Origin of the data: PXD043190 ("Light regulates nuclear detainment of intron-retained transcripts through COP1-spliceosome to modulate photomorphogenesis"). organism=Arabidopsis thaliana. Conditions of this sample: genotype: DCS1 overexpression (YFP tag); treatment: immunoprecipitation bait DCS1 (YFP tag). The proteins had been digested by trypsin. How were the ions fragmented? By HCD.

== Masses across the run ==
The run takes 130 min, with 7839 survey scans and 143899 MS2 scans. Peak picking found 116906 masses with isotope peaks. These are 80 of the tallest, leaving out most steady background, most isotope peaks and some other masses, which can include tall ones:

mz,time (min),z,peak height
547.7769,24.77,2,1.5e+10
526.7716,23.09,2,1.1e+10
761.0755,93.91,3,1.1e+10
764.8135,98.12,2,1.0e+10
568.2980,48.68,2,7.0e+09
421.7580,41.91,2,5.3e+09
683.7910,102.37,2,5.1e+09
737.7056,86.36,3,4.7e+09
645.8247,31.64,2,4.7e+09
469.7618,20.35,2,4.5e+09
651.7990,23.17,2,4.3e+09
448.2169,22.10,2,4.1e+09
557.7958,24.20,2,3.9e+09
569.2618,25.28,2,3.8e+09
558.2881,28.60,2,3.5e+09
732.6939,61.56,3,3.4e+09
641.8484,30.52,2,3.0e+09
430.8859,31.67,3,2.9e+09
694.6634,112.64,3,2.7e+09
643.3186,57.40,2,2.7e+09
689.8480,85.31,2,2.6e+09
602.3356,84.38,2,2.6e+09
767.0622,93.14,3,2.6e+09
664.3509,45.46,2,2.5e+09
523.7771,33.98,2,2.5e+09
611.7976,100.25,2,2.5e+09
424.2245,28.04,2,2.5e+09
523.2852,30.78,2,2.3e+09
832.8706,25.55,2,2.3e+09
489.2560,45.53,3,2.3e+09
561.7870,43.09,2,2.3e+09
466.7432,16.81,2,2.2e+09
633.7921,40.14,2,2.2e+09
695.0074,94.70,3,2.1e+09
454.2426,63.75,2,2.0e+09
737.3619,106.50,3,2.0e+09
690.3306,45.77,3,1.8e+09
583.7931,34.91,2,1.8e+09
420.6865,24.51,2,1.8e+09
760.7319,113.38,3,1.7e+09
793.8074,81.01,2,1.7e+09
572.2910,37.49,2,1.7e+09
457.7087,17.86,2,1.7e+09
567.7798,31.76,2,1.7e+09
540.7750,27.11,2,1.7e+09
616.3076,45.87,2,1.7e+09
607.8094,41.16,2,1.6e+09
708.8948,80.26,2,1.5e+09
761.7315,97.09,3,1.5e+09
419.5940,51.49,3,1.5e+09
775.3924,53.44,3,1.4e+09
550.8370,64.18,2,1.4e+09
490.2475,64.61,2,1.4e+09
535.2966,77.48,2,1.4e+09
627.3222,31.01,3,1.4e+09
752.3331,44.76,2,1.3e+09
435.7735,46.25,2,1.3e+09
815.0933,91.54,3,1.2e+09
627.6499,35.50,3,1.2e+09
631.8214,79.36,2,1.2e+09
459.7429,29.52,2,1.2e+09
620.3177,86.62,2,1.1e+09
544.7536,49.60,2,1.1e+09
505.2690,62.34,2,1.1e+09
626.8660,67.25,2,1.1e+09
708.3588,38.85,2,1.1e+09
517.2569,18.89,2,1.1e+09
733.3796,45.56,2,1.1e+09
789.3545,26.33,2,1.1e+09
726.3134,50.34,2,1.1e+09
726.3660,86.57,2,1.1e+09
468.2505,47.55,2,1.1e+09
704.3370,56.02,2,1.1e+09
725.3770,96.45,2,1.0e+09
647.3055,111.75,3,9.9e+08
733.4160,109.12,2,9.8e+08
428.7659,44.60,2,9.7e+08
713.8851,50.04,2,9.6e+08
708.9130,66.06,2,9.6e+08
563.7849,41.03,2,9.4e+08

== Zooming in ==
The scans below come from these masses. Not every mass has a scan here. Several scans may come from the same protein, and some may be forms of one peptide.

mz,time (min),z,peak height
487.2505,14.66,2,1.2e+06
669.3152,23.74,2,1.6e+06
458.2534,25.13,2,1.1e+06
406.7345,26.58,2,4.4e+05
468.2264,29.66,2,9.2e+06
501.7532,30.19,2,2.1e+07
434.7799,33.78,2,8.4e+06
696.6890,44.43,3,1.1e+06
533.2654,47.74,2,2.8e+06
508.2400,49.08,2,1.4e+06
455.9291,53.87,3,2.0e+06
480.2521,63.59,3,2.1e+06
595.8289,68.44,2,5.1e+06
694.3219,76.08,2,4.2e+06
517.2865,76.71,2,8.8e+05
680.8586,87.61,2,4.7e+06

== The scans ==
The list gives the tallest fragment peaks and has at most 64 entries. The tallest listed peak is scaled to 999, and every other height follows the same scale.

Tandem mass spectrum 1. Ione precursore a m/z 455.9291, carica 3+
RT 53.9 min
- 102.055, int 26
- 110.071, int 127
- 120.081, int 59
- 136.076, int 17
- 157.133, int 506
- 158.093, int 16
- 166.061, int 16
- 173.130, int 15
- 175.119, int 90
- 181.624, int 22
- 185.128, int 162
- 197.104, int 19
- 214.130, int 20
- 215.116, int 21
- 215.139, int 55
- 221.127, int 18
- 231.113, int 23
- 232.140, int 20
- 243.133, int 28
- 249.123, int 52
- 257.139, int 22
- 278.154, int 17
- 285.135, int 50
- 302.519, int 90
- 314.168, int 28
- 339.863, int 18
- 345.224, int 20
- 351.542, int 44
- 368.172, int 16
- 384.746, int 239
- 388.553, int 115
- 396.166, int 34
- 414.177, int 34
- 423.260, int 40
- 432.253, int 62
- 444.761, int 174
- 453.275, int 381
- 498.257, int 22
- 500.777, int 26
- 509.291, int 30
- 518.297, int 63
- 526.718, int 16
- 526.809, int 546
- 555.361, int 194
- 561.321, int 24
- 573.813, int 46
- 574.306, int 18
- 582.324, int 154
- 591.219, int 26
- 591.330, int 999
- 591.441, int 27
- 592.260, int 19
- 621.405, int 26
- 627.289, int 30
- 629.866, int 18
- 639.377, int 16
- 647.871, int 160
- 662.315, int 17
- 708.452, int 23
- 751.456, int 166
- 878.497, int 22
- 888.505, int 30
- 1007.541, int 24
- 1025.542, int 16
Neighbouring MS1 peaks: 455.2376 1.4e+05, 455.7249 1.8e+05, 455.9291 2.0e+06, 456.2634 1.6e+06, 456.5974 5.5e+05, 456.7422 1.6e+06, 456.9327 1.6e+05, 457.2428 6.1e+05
Possible peptides: {"ALEFHGRPLLGR": 0.99}
Protein: Nucleolin 1 (NUCL1, Q9FVQ1)
Fragment ions:
- 102.055, int 26 E immonium
- 110.071, int 127 H immonium
- 120.081, int 59 F immonium
- 136.076, int 17 ?
- 157.133, int 506 a2
- 158.093, int 16 y1-17
- 166.061, int 16 ?
- 173.130, int 15 ?
- 175.119, int 90 y1
- 181.624, int 22 ?
- 185.128, int 162 b2
- 197.104, int 19 ?
- 214.130, int 20 y2-18
- 215.116, int 21 y2-17
- 215.139, int 55 internal LE-28
- 221.127, int 18 ?
- 231.113, int 23 ?
- 232.140, int 20 y2
- 243.133, int 28 internal LE
- 249.123, int 52 ?
- 257.139, int 22 internal FH-28
- 278.154, int 17 ?
- 285.135, int 50 internal FH
- 302.519, int 90 ?
- 314.168, int 28 b3
- 339.863, int 18 ?
- 345.224, int 20 y3
- 351.542, int 44 y9(3+)
- 368.172, int 16 ?
- 384.746, int 239 y7(2+)
- 388.553, int 115 ?
- 396.166, int 34 internal EFH-18
- 414.177, int 34 internal EFH
- 423.260, int 40 ?
- 432.253, int 62 y11(3+)
- 444.761, int 174 y8-17(2+)
- 453.275, int 381 y8(2+)
- 498.257, int 22 internal FHGR
- 500.777, int 26 ?
- 509.291, int 30 ?
- 518.297, int 63 y9-17(2+)
- 526.718, int 16 ?
- 526.809, int 546 y9(2+)
- 555.361, int 194 y5
- 561.321, int 24 ?
- 573.813, int 46 ?
- 574.306, int 18 ?
- 582.324, int 154 y10-18(2+)
- 591.219, int 26 ?
- 591.330, int 999 y10(2+)
- 591.441, int 27 ?
- 592.260, int 19 ?
- 621.405, int 26 ?
- 627.289, int 30 ?
- 629.866, int 18 ?
- 639.377, int 16 ?
- 647.871, int 160 y11(2+)
- 662.315, int 17 ?
- 708.452, int 23 ?
- 751.456, int 166 y7-17
- 878.497, int 22 ?
- 888.505, int 30 ?
- 1007.541, int 24 ?
- 1025.542, int 16 ?

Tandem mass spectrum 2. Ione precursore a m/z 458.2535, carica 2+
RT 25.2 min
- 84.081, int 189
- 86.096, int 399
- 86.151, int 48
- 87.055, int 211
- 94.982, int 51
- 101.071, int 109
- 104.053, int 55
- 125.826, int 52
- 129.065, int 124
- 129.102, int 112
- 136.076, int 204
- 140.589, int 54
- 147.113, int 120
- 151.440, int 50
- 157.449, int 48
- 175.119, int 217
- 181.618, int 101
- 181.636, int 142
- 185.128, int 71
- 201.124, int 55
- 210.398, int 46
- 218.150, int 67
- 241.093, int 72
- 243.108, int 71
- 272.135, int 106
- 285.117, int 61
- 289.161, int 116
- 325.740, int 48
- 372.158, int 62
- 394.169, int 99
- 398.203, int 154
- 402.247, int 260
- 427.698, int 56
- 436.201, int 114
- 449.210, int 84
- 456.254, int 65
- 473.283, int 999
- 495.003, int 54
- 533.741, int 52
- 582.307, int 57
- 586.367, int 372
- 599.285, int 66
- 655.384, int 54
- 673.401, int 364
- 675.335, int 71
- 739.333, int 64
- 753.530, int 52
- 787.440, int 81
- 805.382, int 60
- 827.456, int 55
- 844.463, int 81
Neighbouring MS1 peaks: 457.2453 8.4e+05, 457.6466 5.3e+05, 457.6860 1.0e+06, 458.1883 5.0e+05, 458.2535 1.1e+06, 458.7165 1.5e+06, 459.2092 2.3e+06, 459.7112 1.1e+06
Possible peptides: {"AGNSLALNR": 0.99}
Protein: DNA-directed RNA polymerase subunit beta (rpoB, P50546)
Fragment ions:
- 84.081, int 189 ?
- 86.096, int 399 L/I immonium
- 86.151, int 48 ?
- 87.055, int 211 N immonium
- 94.982, int 51 ?
- 101.071, int 109 a2
- 104.053, int 55 ?
- 125.826, int 52 ?
- 129.065, int 124 b2
- 129.102, int 112 ?
- 136.076, int 204 ?
- 140.589, int 54 ?
- 147.113, int 120 ?
- 151.440, int 50 ?
- 157.449, int 48 ?
- 175.119, int 217 y1
- 181.618, int 101 ?
- 181.636, int 142 ?
- 185.128, int 71 internal LA
- 201.124, int 55 internal SL
- 210.398, int 46 ?
- 218.150, int 67 ?
- 241.093, int 72 ?
- 243.108, int 71 b3
- 272.135, int 106 y2-17
- 285.117, int 61 ?
- 289.161, int 116 y2
- 325.740, int 48 ?
- 372.158, int 62 ?
- 394.169, int 99 ?
- 398.203, int 154 ?
- 402.247, int 260 y3
- 427.698, int 56 ?
- 436.201, int 114 ?
- 449.210, int 84 ?
- 456.254, int 65 y4-17
- 473.283, int 999 y4
- 495.003, int 54 ?
- 533.741, int 52 ?
- 582.307, int 57 ?
- 586.367, int 372 y5
- 599.285, int 66 ?
- 655.384, int 54 y6-18
- 673.401, int 364 y6
- 675.335, int 71 ?
- 739.333, int 64 ?
- 753.530, int 52 ?
- 787.440, int 81 y7
- 805.382, int 60 ?
- 827.456, int 55 ?
- 844.463, int 81 y8

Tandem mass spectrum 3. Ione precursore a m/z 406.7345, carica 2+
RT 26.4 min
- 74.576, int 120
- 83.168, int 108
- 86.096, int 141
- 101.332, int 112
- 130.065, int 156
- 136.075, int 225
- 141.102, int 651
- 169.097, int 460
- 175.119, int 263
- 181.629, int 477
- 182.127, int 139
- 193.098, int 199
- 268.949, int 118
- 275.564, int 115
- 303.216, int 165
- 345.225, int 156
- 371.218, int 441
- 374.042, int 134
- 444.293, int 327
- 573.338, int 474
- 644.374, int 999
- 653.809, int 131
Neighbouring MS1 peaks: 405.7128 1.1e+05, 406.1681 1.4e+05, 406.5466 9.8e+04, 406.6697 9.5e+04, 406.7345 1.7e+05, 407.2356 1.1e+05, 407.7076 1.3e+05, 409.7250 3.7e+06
Possible peptides: {"APAEVLGR": 0.99}
Protein: LRR receptor-like serine/threonine-protein kinase GHR1 (GHR1, C0LGQ9) (or a close relative)
Fragment ions:
- 74.576, int 120 ?
- 83.168, int 108 ?
- 86.096, int 141 L/I immonium
- 101.332, int 112 ?
- 130.065, int 156 ?
- 136.075, int 225 ?
- 141.102, int 651 a2
- 169.097, int 460 b2
- 175.119, int 263 y1
- 181.629, int 477 ?
- 182.127, int 139 ?
- 193.098, int 199 ?
- 268.949, int 118 ?
- 275.564, int 115 ?
- 303.216, int 165 ?
- 345.225, int 156 y3
- 371.218, int 441 y7(2+)
- 374.042, int 134 ?
- 444.293, int 327 y4
- 573.338, int 474 y5
- 644.374, int 999 y6
- 653.809, int 131 ?

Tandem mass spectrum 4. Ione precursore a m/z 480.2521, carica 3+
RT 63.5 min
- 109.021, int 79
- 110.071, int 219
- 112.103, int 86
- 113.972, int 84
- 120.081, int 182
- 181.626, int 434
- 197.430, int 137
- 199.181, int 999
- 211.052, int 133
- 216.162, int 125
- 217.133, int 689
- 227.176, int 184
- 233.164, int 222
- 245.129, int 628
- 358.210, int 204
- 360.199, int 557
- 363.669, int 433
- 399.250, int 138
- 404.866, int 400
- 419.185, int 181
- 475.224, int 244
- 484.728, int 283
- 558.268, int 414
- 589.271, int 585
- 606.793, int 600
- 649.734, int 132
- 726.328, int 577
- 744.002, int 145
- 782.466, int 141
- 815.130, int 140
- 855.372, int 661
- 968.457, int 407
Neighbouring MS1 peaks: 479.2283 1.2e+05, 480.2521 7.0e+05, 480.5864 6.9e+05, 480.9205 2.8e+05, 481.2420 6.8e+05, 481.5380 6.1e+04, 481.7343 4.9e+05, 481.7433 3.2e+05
Possible peptides: {"LIPFIEHNDANR": 0.99}
Protein: DNA-directed RNA polymerase subunit beta (rpoB, P50546)
Fragment ions:
- 109.021, int 79 ?
- 110.071, int 219 H immonium
- 112.103, int 86 ?
- 113.972, int 84 ?
- 120.081, int 182 F immonium
- 181.626, int 434 ?
- 197.430, int 137 ?
- 199.181, int 999 a2
- 211.052, int 133 ?
- 216.162, int 125 ?
- 217.133, int 689 internal PF-28
- 227.176, int 184 b2
- 233.164, int 222 ?
- 245.129, int 628 internal PF
- 358.210, int 204 ?
- 360.199, int 557 y3
- 363.669, int 433 y6(2+)
- 399.250, int 138 ?
- 404.866, int 400 y10(3+)
- 419.185, int 181 y7-18(2+)
- 475.224, int 244 y4
- 484.728, int 283 y8(2+)
- 558.268, int 414 y9(2+)
- 589.271, int 585 y5
- 606.793, int 600 y10(2+)
- 649.734, int 132 ?
- 726.328, int 577 y6
- 744.002, int 145 ?
- 782.466, int 141 ?
- 815.130, int 140 ?
- 855.372, int 661 y7
- 968.457, int 407 y8

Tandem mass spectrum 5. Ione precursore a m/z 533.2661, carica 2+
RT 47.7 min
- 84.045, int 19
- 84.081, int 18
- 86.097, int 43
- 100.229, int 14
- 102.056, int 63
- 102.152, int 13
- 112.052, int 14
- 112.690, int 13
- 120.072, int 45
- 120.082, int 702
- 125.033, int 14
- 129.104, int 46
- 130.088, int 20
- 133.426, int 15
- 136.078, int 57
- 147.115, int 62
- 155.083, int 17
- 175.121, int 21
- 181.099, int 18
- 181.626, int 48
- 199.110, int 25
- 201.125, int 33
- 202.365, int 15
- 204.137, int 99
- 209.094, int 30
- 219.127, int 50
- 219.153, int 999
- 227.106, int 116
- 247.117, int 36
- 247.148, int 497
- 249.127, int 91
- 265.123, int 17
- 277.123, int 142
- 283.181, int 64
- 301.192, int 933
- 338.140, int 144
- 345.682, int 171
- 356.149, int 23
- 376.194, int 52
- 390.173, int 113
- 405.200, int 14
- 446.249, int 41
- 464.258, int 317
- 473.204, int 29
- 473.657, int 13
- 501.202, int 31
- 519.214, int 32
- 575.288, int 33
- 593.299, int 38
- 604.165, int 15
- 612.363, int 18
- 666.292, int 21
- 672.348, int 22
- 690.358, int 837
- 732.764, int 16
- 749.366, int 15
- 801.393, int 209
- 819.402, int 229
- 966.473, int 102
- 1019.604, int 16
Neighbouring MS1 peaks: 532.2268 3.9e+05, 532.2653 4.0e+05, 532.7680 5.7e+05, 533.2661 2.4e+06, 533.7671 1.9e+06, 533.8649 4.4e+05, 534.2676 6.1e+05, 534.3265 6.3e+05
Possible peptides: {"VFEPEYPGK": 0.99}
Protein: DNA-directed RNA polymerase subunit beta (rpoB, P50546)
Fragment ions:
- 84.045, int 19 E-18 immonium
- 84.081, int 18 K-17 immonium
- 86.097, int 43 ?
- 100.229, int 14 ?
- 102.056, int 63 E immonium
- 102.152, int 13 ?
- 112.052, int 14 ?
- 112.690, int 13 ?
- 120.072, int 45 ?
- 120.082, int 702 F immonium
- 125.033, int 14 ?
- 129.104, int 46 y1-18
- 130.088, int 20 y1-17
- 133.426, int 15 ?
- 136.078, int 57 Y immonium
- 147.115, int 62 y1
- 155.083, int 17 internal PG
- 175.121, int 21 ?
- 181.099, int 18 ?
- 181.626, int 48 ?
- 199.110, int 25 internal EP-28
- 201.125, int 33 ?
- 202.365, int 15 ?
- 204.137, int 99 y2
- 209.094, int 30 internal EP-18
- 219.127, int 50 ?
- 219.153, int 999 a2
- 227.106, int 116 internal EP
- 247.117, int 36 ?
- 247.148, int 497 b2
- 249.127, int 91 internal FE-28
- 265.123, int 17 ?
- 277.123, int 142 internal FE
- 283.181, int 64 y3-18
- 301.192, int 933 y3
- 338.140, int 144 internal EPE-18
- 345.682, int 171 y6(2+)
- 356.149, int 23 internal EPE
- 376.194, int 52 b3
- 390.173, int 113 internal PEY
- 405.200, int 14 ?
- 446.249, int 41 y4-18
- 464.258, int 317 y4
- 473.204, int 29 ?
- 473.657, int 13 ?
- 501.202, int 31 ?
- 519.214, int 32 internal EPEY
- 575.288, int 33 y5-18
- 593.299, int 38 y5
- 604.165, int 15 ?
- 612.363, int 18 ?
- 666.292, int 21 ?
- 672.348, int 22 y6-18
- 690.358, int 837 y6
- 732.764, int 16 ?
- 749.366, int 15 ?
- 801.393, int 209 y7-18
- 819.402, int 229 y7
- 966.473, int 102 y8
- 1019.604, int 16 ?

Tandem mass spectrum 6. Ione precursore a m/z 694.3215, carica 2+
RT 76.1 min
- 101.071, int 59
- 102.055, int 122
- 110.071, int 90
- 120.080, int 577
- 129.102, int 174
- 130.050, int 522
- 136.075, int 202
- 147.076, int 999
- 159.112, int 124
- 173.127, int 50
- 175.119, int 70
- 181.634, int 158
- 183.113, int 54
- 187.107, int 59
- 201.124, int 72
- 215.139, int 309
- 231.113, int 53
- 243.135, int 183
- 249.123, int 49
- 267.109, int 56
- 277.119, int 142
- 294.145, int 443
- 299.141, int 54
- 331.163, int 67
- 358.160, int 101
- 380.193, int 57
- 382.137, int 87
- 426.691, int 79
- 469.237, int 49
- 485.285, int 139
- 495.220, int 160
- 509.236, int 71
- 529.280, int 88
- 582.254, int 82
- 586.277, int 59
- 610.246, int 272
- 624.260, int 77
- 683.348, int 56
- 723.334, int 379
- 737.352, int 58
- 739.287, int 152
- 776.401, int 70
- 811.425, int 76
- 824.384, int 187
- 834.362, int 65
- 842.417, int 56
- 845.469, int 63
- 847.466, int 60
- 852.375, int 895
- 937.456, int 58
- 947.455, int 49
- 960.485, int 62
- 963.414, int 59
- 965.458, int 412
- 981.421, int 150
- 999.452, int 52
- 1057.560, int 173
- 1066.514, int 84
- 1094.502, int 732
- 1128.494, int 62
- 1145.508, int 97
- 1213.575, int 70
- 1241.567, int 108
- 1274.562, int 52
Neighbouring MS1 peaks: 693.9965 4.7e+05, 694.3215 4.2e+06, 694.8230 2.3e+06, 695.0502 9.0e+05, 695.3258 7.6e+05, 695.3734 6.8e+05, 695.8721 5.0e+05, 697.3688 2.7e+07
Possible peptides: {"IEDIDHEIEFQ": 0.99}
Protein: DNA-directed RNA polymerase subunit beta (rpoB, P50546)
Fragment ions:
- 101.071, int 59 Q immonium
- 102.055, int 122 E immonium
- 110.071, int 90 H immonium
- 120.080, int 577 F immonium
- 129.102, int 174 ?
- 130.050, int 522 y1-17
- 136.075, int 202 ?
- 147.076, int 999 y1
- 159.112, int 124 ?
- 173.127, int 50 ?
- 175.119, int 70 ?
- 181.634, int 158 ?
- 183.113, int 54 ?
- 187.107, int 59 ?
- 201.124, int 72 ?
- 215.139, int 309 a2
- 231.113, int 53 ?
- 243.135, int 183 b2
- 249.123, int 49 ?
- 267.109, int 56 internal HE
- 277.119, int 142 y2-17
- 294.145, int 443 y2
- 299.141, int 54 ?
- 331.163, int 67 ?
- 358.160, int 101 b3
- 380.193, int 57 internal HEI
- 382.137, int 87 internal DHE
- 426.691, int 79 b7(2+)
- 469.237, int 49 ?
- 485.285, int 139 ?
- 495.220, int 160 internal IDHE
- 509.236, int 71 internal HEIE
- 529.280, int 88 ?
- 582.254, int 82 ?
- 586.277, int 59 b5
- 610.246, int 272 ?
- 624.260, int 77 ?
- 683.348, int 56 ?
- 723.334, int 379 b6
- 737.352, int 58 ?
- 739.287, int 152 ?
- 776.401, int 70 ?
- 811.425, int 76 ?
- 824.384, int 187 a7
- 834.362, int 65 b7-18
- 842.417, int 56 ?
- 845.469, int 63 ?
- 847.466, int 60 ?
- 852.375, int 895 b7
- 937.456, int 58 ?
- 947.455, int 49 b8-18
- 960.485, int 62 ?
- 963.414, int 59 ?
- 965.458, int 412 b8
- 981.421, int 150 ?
- 999.452, int 52 ?
- 1057.560, int 173 ?
- 1066.514, int 84 a9
- 1094.502, int 732 b9
- 1128.494, int 62 y9-17
- 1145.508, int 97 y9
- 1213.575, int 70 a10
- 1241.567, int 108 b10
- 1274.562, int 52 y10

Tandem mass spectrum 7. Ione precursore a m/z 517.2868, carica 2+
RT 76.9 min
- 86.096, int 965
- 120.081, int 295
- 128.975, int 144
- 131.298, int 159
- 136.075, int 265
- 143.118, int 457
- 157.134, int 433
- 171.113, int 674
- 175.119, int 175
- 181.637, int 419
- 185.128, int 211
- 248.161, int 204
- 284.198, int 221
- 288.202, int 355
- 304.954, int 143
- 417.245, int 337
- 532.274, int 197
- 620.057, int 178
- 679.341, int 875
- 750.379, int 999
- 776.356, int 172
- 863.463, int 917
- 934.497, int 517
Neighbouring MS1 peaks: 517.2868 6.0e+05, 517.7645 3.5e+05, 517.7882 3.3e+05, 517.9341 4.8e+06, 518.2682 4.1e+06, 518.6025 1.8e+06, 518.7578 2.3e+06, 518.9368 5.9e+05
Possible peptides: {"VALAFDEIR": 0.99}
Protein: hypothetical protein (At4g18070, A0A7G2EYD8)
Fragment ions:
- 86.096, int 965 L/I immonium
- 120.081, int 295 F immonium
- 128.975, int 144 ?
- 131.298, int 159 ?
- 136.075, int 265 ?
- 143.118, int 457 a2
- 157.134, int 433 internal AL-28
- 171.113, int 674 b2
- 175.119, int 175 y1
- 181.637, int 419 ?
- 185.128, int 211 internal AL
- 248.161, int 204 ?
- 284.198, int 221 b3
- 288.202, int 355 y2
- 304.954, int 143 ?
- 417.245, int 337 y3
- 532.274, int 197 y4
- 620.057, int 178 ?
- 679.341, int 875 y5
- 750.379, int 999 y6
- 776.356, int 172 ?
- 863.463, int 917 y7
- 934.497, int 517 y8

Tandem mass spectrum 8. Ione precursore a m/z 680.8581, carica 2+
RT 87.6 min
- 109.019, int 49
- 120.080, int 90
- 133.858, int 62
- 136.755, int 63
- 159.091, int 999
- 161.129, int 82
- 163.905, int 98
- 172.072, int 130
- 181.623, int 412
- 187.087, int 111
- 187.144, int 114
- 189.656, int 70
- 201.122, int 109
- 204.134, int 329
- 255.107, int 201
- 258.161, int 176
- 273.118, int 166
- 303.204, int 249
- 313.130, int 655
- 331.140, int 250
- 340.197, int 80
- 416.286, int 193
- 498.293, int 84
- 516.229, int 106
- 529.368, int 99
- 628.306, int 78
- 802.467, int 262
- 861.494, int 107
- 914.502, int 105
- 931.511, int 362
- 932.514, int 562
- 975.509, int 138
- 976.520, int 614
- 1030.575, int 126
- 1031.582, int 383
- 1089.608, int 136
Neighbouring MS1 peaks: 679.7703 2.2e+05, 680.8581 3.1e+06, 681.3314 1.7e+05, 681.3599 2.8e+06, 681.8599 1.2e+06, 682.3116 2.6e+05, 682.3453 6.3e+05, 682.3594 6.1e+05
Possible peptides: {"GSWVETGDILVGK": 0.99}
Protein: DNA-directed RNA polymerase subunit beta (rpoB, P50546)
Fragment ions:
- 109.019, int 49 ?
- 120.080, int 90 ?
- 133.858, int 62 ?
- 136.755, int 63 ?
- 159.091, int 999 W immonium
- 161.129, int 82 ?
- 163.905, int 98 ?
- 172.072, int 130 ?
- 181.623, int 412 ?
- 187.087, int 111 ?
- 187.144, int 114 ?
- 189.656, int 70 ?
- 201.122, int 109 ?
- 204.134, int 329 y2
- 255.107, int 201 ?
- 258.161, int 176 ?
- 273.118, int 166 ?
- 303.204, int 249 y3
- 313.130, int 655 b3-18
- 331.140, int 250 b3
- 340.197, int 80 ?
- 416.286, int 193 y4
- 498.293, int 84 ?
- 516.229, int 106 ?
- 529.368, int 99 y5
- 628.306, int 78 ?
- 802.467, int 262 y8
- 861.494, int 107 ?
- 914.502, int 105 ?
- 931.511, int 362 y9
- 932.514, int 562 ?
- 975.509, int 138 ?
- 976.520, int 614 ?
- 1030.575, int 126 y10
- 1031.582, int 383 ?
- 1089.608, int 136 ?

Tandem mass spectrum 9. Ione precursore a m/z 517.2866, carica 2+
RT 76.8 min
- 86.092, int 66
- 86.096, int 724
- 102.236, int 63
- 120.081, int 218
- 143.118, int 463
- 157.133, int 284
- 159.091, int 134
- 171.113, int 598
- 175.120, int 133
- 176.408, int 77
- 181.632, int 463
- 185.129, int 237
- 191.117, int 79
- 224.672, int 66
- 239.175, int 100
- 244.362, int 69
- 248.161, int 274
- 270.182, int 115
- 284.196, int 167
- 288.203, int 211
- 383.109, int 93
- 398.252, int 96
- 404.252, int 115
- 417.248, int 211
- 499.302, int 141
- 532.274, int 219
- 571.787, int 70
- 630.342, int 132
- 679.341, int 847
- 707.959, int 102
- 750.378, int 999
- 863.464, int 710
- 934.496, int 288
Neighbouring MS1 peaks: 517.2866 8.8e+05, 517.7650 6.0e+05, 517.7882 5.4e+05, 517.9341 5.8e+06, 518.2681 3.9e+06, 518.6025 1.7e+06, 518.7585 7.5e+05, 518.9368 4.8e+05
Same precursor as scan 7 and at about the same time. Recurring here: scan 7's y1, y2, y3, y4, y5, y6, y7 and y8.
Possible peptides: {"VALAFDEIR": 0.99}
Protein: hypothetical protein (At4g18070, A0A7G2EYD8)
Fragment ions:
- 86.092, int 66 ?
- 86.096, int 724 L/I immonium
- 102.236, int 63 ?
- 120.081, int 218 F immonium
- 143.118, int 463 a2
- 157.133, int 284 internal AL-28
- 159.091, int 134 ?
- 171.113, int 598 b2
- 175.120, int 133 y1
- 176.408, int 77 ?
- 181.632, int 463 ?
- 185.129, int 237 internal AL
- 191.117, int 79 ?
- 224.672, int 66 ?
- 239.175, int 100 ?
- 244.362, int 69 ?
- 248.161, int 274 ?
- 270.182, int 115 ?
- 284.196, int 167 b3
- 288.203, int 211 y2
- 383.109, int 93 ?
- 398.252, int 96 ?
- 404.252, int 115 ?
- 417.248, int 211 y3
- 499.302, int 141 ?
- 532.274, int 219 y4
- 571.787, int 70 ?
- 630.342, int 132 ?
- 679.341, int 847 y5
- 707.959, int 102 ?
- 750.378, int 999 y6
- 863.464, int 710 y7
- 934.496, int 288 y8

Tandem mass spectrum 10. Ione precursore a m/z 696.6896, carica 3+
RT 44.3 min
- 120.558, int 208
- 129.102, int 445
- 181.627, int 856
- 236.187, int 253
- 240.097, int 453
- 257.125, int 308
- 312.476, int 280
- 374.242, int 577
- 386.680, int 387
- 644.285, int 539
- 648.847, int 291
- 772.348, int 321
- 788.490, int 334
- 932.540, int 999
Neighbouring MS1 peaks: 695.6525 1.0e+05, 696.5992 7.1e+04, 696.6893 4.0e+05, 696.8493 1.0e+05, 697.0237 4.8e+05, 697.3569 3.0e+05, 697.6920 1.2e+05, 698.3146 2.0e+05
Possible peptides: {"KQEEEQQQQGSSTLINLK": 0.90}
Protein: hypothetical protein (At4g18070, A0A7G2EYD8)
Fragment ions:
- 120.558, int 208 ?
- 129.102, int 445 y1-18
- 181.627, int 856 ?
- 236.187, int 253 ?
- 240.097, int 453 ?
- 257.125, int 308 internal QQ
- 312.476, int 280 ?
- 374.242, int 577 y3
- 386.680, int 387 b6(2+)
- 644.285, int 539 b5
- 648.847, int 291 ?
- 772.348, int 321 b6
- 788.490, int 334 y7
- 932.540, int 999 y9

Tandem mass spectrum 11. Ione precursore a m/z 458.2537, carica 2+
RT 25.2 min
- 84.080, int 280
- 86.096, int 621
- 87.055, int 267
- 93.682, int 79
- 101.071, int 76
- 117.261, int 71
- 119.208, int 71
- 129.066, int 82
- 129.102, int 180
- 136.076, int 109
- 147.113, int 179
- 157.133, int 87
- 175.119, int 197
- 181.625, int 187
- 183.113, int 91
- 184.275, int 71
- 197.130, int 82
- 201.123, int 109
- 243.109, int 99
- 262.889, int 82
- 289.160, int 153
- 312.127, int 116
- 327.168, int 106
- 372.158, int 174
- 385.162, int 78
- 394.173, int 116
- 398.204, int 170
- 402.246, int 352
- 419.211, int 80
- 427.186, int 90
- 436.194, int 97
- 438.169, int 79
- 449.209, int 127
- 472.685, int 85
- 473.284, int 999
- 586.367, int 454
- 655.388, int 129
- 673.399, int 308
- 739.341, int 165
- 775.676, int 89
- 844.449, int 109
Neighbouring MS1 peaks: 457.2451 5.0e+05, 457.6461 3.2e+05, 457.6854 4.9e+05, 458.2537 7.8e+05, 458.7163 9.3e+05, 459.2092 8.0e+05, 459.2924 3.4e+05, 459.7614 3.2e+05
The same precursor as scan 2 and at about the same time. Recurring here: that scan's b2, b3, y1, y2, y3, y4, y5 and y6.
Possible peptides: {"AGNSLALNR": 0.99}
Protein: DNA-directed RNA polymerase subunit beta (rpoB, P50546)
Fragment ions:
- 84.080, int 280 ?
- 86.096, int 621 L/I immonium
- 87.055, int 267 N immonium
- 93.682, int 79 ?
- 101.071, int 76 a2
- 117.261, int 71 ?
- 119.208, int 71 ?
- 129.066, int 82 b2
- 129.102, int 180 ?
- 136.076, int 109 ?
- 147.113, int 179 ?
- 157.133, int 87 ?
- 175.119, int 197 y1
- 181.625, int 187 ?
- 183.113, int 91 internal SL-18
- 184.275, int 71 ?
- 197.130, int 82 ?
- 201.123, int 109 internal SL
- 243.109, int 99 b3
- 262.889, int 82 ?
- 289.160, int 153 y2
- 312.127, int 116 b4-18
- 327.168, int 106 ?
- 372.158, int 174 ?
- 385.162, int 78 ?
- 394.173, int 116 ?
- 398.204, int 170 ?
- 402.246, int 352 y3
- 419.211, int 80 ?
- 427.186, int 90 ?
- 436.194, int 97 ?
- 438.169, int 79 ?
- 449.209, int 127 ?
- 472.685, int 85 ?
- 473.284, int 999 y4
- 586.367, int 454 y5
- 655.388, int 129 y6-18
- 673.399, int 308 y6
- 739.341, int 165 ?
- 775.676, int 89 ?
- 844.449, int 109 ?

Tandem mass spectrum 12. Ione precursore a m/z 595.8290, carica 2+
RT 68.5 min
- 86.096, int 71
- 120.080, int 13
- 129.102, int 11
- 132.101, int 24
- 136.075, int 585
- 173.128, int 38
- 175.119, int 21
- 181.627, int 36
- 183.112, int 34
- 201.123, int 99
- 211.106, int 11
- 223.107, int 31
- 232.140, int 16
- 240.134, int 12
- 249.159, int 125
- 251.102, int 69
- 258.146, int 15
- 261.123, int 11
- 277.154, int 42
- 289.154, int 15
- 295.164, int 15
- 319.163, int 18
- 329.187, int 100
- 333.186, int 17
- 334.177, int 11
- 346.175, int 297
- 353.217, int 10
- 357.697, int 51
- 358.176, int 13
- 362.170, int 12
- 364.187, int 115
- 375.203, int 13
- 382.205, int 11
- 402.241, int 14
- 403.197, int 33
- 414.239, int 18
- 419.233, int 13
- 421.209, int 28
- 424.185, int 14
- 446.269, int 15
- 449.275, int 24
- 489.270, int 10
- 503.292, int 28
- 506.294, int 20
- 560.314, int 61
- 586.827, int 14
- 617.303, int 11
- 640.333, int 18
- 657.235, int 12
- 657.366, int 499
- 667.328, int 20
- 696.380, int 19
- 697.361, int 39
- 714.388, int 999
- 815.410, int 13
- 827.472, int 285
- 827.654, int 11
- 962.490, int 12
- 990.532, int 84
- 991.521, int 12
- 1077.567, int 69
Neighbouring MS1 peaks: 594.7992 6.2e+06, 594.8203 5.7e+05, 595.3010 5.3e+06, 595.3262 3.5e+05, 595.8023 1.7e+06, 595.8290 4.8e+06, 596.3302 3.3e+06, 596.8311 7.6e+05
Possible peptides: {"LSYLGPGGLTGR": 0.99}
Protein: DNA-directed RNA polymerase subunit beta (rpoB, P50546)
Fragment ions:
- 86.096, int 71 L/I immonium
- 120.080, int 13 ?
- 129.102, int 11 ?
- 132.101, int 24 ?
- 136.075, int 585 Y immonium
- 173.128, int 38 a2
- 175.119, int 21 y1
- 181.627, int 36 ?
- 183.112, int 34 b2-18
- 201.123, int 99 b2
- 211.106, int 11 ?
- 223.107, int 31 internal SY-28
- 232.140, int 16 y2
- 240.134, int 12 ?
- 249.159, int 125 internal YL-28
- 251.102, int 69 internal SY
- 258.146, int 15 ?
- 261.123, int 11 ?
- 277.154, int 42 internal YL
- 289.154, int 15 ?
- 295.164, int 15 ?
- 319.163, int 18 ?
- 329.187, int 100 y7(2+)
- 333.186, int 17 y3
- 334.177, int 11 internal YLG
- 346.175, int 297 b3-18
- 353.217, int 10 ?
- 357.697, int 51 y8(2+)
- 358.176, int 13 ?
- 362.170, int 12 ?
- 364.187, int 115 b3
- 375.203, int 13 ?
- 382.205, int 11 ?
- 402.241, int 14 ?
- 403.197, int 33 ?
- 414.239, int 18 y9(2+)
- 419.233, int 13 ?
- 421.209, int 28 internal SYLG
- 424.185, int 14 ?
- 446.269, int 15 y4
- 449.275, int 24 ?
- 489.270, int 10 ?
- 503.292, int 28 y5
- 506.294, int 20 ?
- 560.314, int 61 y6
- 586.827, int 14 precursor-18(2+)
- 617.303, int 11 ?
- 640.333, int 18 ?
- 657.235, int 12 ?
- 657.366, int 499 y7
- 667.328, int 20 ?
- 696.380, int 19 y8-18
- 697.361, int 39 y8-17
- 714.388, int 999 y8
- 815.410, int 13 ?
- 827.472, int 285 y9
- 827.654, int 11 ?
- 962.490, int 12 ?
- 990.532, int 84 y10
- 991.521, int 12 ?
- 1077.567, int 69 y11

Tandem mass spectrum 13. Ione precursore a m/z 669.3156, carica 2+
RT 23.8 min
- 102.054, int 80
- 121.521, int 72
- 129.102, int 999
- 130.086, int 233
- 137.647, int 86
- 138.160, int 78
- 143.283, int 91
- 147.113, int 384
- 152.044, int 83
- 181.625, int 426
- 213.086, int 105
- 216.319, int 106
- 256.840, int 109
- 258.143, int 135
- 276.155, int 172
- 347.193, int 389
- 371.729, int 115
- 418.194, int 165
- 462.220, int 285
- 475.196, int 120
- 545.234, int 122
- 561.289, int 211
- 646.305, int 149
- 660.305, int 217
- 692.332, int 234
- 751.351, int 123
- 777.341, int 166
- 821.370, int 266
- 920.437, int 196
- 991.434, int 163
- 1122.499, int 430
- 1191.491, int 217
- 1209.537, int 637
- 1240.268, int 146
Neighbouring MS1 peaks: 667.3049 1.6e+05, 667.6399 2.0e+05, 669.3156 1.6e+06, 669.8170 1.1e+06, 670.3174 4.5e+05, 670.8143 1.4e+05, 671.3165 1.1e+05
Possible peptides: {"KSSDVEMVDAEK": 0.99}
Protein: Nucleolin 1 (NUCL1, Q9FVQ1)
Fragment ions:
- 102.054, int 80 E immonium
- 121.521, int 72 ?
- 129.102, int 999 y1-18
- 130.086, int 233 y1-17
- 137.647, int 86 ?
- 138.160, int 78 ?
- 143.283, int 91 ?
- 147.113, int 384 y1
- 152.044, int 83 ?
- 181.625, int 426 ?
- 213.086, int 105 ?
- 216.319, int 106 ?
- 256.840, int 109 ?
- 258.143, int 135 y2-18
- 276.155, int 172 y2
- 347.193, int 389 y3
- 371.729, int 115 ?
- 418.194, int 165 b4
- 462.220, int 285 y4
- 475.196, int 120 ?
- 545.234, int 122 ?
- 561.289, int 211 y5
- 646.305, int 149 b6
- 660.305, int 217 precursor-18(2+)
- 692.332, int 234 y6
- 751.351, int 123 ?
- 777.341, int 166 b7
- 821.370, int 266 y7
- 920.437, int 196 y8
- 991.434, int 163 b9
- 1122.499, int 430 y10
- 1191.491, int 217 ?
- 1209.537, int 637 y11
- 1240.268, int 146 ?

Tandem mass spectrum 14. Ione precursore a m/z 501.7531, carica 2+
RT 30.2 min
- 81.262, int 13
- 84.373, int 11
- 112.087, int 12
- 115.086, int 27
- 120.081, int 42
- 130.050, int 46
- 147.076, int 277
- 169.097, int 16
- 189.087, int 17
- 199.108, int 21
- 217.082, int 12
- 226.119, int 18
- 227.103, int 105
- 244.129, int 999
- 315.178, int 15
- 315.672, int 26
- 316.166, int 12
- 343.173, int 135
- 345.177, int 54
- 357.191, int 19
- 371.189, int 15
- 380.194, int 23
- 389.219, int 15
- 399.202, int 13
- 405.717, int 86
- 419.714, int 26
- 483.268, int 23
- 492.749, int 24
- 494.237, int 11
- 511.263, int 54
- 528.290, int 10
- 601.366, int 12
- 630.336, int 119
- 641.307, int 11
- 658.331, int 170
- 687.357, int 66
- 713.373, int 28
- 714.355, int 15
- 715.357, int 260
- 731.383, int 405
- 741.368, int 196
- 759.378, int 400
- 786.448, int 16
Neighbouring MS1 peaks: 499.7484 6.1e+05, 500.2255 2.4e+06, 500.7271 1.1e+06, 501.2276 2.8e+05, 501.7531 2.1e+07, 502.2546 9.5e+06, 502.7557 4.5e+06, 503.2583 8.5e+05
Possible peptides: {"GERPAFTPQ": 0.99}
Protein: Nucleolin 1 (NUCL1, Q9FVQ1)
Fragment ions:
- 81.262, int 13 ?
- 84.373, int 11 ?
- 112.087, int 12 R-17 immonium
- 115.086, int 27 ?
- 120.081, int 42 F immonium
- 130.050, int 46 y1-17
- 147.076, int 277 y1
- 169.097, int 16 internal PA
- 189.087, int 17 ?
- 199.108, int 21 internal TP
- 217.082, int 12 ?
- 226.119, int 18 y2-18
- 227.103, int 105 y2-17
- 244.129, int 999 y2
- 315.178, int 15 a3
- 315.672, int 26 ?
- 316.166, int 12 internal PAF
- 343.173, int 135 b3
- 345.177, int 54 y3
- 357.191, int 19 ?
- 371.189, int 15 b7-18(2+)
- 380.194, int 23 b7(2+)
- 389.219, int 15 ?
- 399.202, int 13 ?
- 405.717, int 86 ?
- 419.714, int 26 b8-18(2+)
- 483.268, int 23 a5
- 492.749, int 24 precursor-18(2+)
- 494.237, int 11 b5-17
- 511.263, int 54 b5
- 528.290, int 10 ?
- 601.366, int 12 ?
- 630.336, int 119 a6
- 641.307, int 11 b6-17
- 658.331, int 170 b6
- 687.357, int 66 ?
- 713.373, int 28 ?
- 714.355, int 15 ?
- 715.357, int 260 ?
- 731.383, int 405 a7
- 741.368, int 196 b7-18
- 759.378, int 400 b7
- 786.448, int 16 ?

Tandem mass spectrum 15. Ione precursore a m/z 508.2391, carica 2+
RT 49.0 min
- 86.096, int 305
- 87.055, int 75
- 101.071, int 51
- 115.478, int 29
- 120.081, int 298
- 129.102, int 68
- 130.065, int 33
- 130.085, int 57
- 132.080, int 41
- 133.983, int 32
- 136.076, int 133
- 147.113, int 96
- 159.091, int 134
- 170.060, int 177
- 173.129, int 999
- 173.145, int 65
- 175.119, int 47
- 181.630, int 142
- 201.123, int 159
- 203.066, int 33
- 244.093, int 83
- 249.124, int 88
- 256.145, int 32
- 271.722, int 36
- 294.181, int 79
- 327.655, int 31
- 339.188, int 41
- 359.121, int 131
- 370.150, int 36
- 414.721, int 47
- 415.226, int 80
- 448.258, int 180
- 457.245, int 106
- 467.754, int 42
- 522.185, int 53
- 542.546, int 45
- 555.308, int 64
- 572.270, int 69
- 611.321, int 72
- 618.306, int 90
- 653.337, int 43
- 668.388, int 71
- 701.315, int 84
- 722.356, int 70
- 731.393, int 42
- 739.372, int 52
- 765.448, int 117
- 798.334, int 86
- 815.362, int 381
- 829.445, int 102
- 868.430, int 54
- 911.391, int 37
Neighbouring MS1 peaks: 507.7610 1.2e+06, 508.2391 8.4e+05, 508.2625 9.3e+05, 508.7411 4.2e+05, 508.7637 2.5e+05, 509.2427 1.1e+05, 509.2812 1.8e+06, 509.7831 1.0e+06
Possible peptides: {"SLNEDYFK": 0.99}
Protein: Pyruvate, phosphate dikinase regulatory protein 1, chloroplastic (RP1, O49562)
Fragment ions:
- 86.096, int 305 L/I immonium
- 87.055, int 75 N immonium
- 101.071, int 51 ?
- 115.478, int 29 ?
- 120.081, int 298 F immonium
- 129.102, int 68 y1-18
- 130.065, int 33 ?
- 130.085, int 57 y1-17
- 132.080, int 41 ?
- 133.983, int 32 ?
- 136.076, int 133 Y immonium
- 147.113, int 96 y1
- 159.091, int 134 ?
- 170.060, int 177 ?
- 173.129, int 999 a2
- 173.145, int 65 ?
- 175.119, int 47 ?
- 181.630, int 142 ?
- 201.123, int 159 b2
- 203.066, int 33 ?
- 244.093, int 83 internal NE
- 249.124, int 88 ?
- 256.145, int 32 ?
- 271.722, int 36 ?
- 294.181, int 79 y2
- 327.655, int 31 ?
- 339.188, int 41 ?
- 359.121, int 131 internal NED
- 370.150, int 36 ?
- 414.721, int 47 ?
- 415.226, int 80 ?
- 448.258, int 180 ?
- 457.245, int 106 y3
- 467.754, int 42 ?
- 522.185, int 53 internal NEDY
- 542.546, int 45 ?
- 555.308, int 64 ?
- 572.270, int 69 y4
- 611.321, int 72 ?
- 618.306, int 90 ?
- 653.337, int 43 ?
- 668.388, int 71 ?
- 701.315, int 84 y5
- 722.356, int 70 ?
- 731.393, int 42 ?
- 739.372, int 52 ?
- 765.448, int 117 ?
- 798.334, int 86 y6-17
- 815.362, int 381 y6
- 829.445, int 102 ?
- 868.430, int 54 ?
- 911.391, int 37 ?

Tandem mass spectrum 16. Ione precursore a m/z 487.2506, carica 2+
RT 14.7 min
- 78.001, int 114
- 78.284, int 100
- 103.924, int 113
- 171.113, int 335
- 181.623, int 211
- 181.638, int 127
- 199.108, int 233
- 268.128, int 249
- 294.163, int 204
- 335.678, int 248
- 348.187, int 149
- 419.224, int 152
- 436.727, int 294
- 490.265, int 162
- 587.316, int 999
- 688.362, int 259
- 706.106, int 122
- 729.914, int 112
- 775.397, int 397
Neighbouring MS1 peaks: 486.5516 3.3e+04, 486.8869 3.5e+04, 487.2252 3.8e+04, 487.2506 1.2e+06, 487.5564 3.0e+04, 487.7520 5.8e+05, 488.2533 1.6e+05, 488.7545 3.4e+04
Possible peptides: {"TPSTPAAGGSK": 0.99}
Protein: Nucleolin 1 (NUCL1, Q9FVQ1)
Fragment ions:
- 78.001, int 114 ?
- 78.284, int 100 ?
- 103.924, int 113 ?
- 171.113, int 335 a2
- 181.623, int 211 ?
- 181.638, int 127 ?
- 199.108, int 233 b2
- 268.128, int 249 b3-18
- 294.163, int 204 y7(2+)
- 335.678, int 248 y8-18(2+)
- 348.187, int 149 y4
- 419.224, int 152 y5
- 436.727, int 294 y10(2+)
- 490.265, int 162 y6
- 587.316, int 999 y7
- 688.362, int 259 y8
- 706.106, int 122 ?
- 729.914, int 112 ?
- 775.397, int 397 y9

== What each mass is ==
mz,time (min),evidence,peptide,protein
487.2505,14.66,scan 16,TPSTPAAGGSK,NUCL1
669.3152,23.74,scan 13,KSSDVEMVDAEK,NUCL1
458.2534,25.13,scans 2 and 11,AGNSLALNR,rpoB
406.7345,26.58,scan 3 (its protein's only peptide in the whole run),APAEVLGR,GHR1 (or a close relative) (rests on one peptide)
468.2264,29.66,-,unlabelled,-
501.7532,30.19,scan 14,GERPAFTPQ,NUCL1
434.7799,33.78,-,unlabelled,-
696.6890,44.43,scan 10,KQEEEQQQQGSSTLINLK,hypothetical protein (A0A7G2EYD8)
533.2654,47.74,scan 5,VFEPEYPGK,rpoB
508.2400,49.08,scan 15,SLNEDYFK,RP1
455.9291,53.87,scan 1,ALEFHGRPLLGR,NUCL1
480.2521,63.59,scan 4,LIPFIEHNDANR,rpoB
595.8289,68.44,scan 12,LSYLGPGGLTGR,rpoB
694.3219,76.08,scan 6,IEDIDHEIEFQ,rpoB
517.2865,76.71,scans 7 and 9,VALAFDEIR,hypothetical protein (A0A7G2EYD8)
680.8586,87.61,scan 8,GSWVETGDILVGK,rpoB

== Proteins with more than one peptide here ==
- Scans 1, 13, 14 and 16: 4 peptides of Nucleolin 1 (NUCL1, Q9FVQ1). These scans cover residues 268-279, 287-297, 354-365 and 379-387 of its 557 residues.
- Scans 2, 4, 5, 6, 8, 11 and 12: 6 peptides of DNA-directed RNA polymerase subunit beta (rpoB, P50546). These scans cover residues 41-51, 393-404, 483-491, 532-543, 731-743 and 918-926 of its 1072 residues.
- Scans 7, 9 and 10: 2 peptides of hypothetical protein (At4g18070, A0A7G2EYD8). These scans cover residues 14-31 and 180-188 of its 262 residues.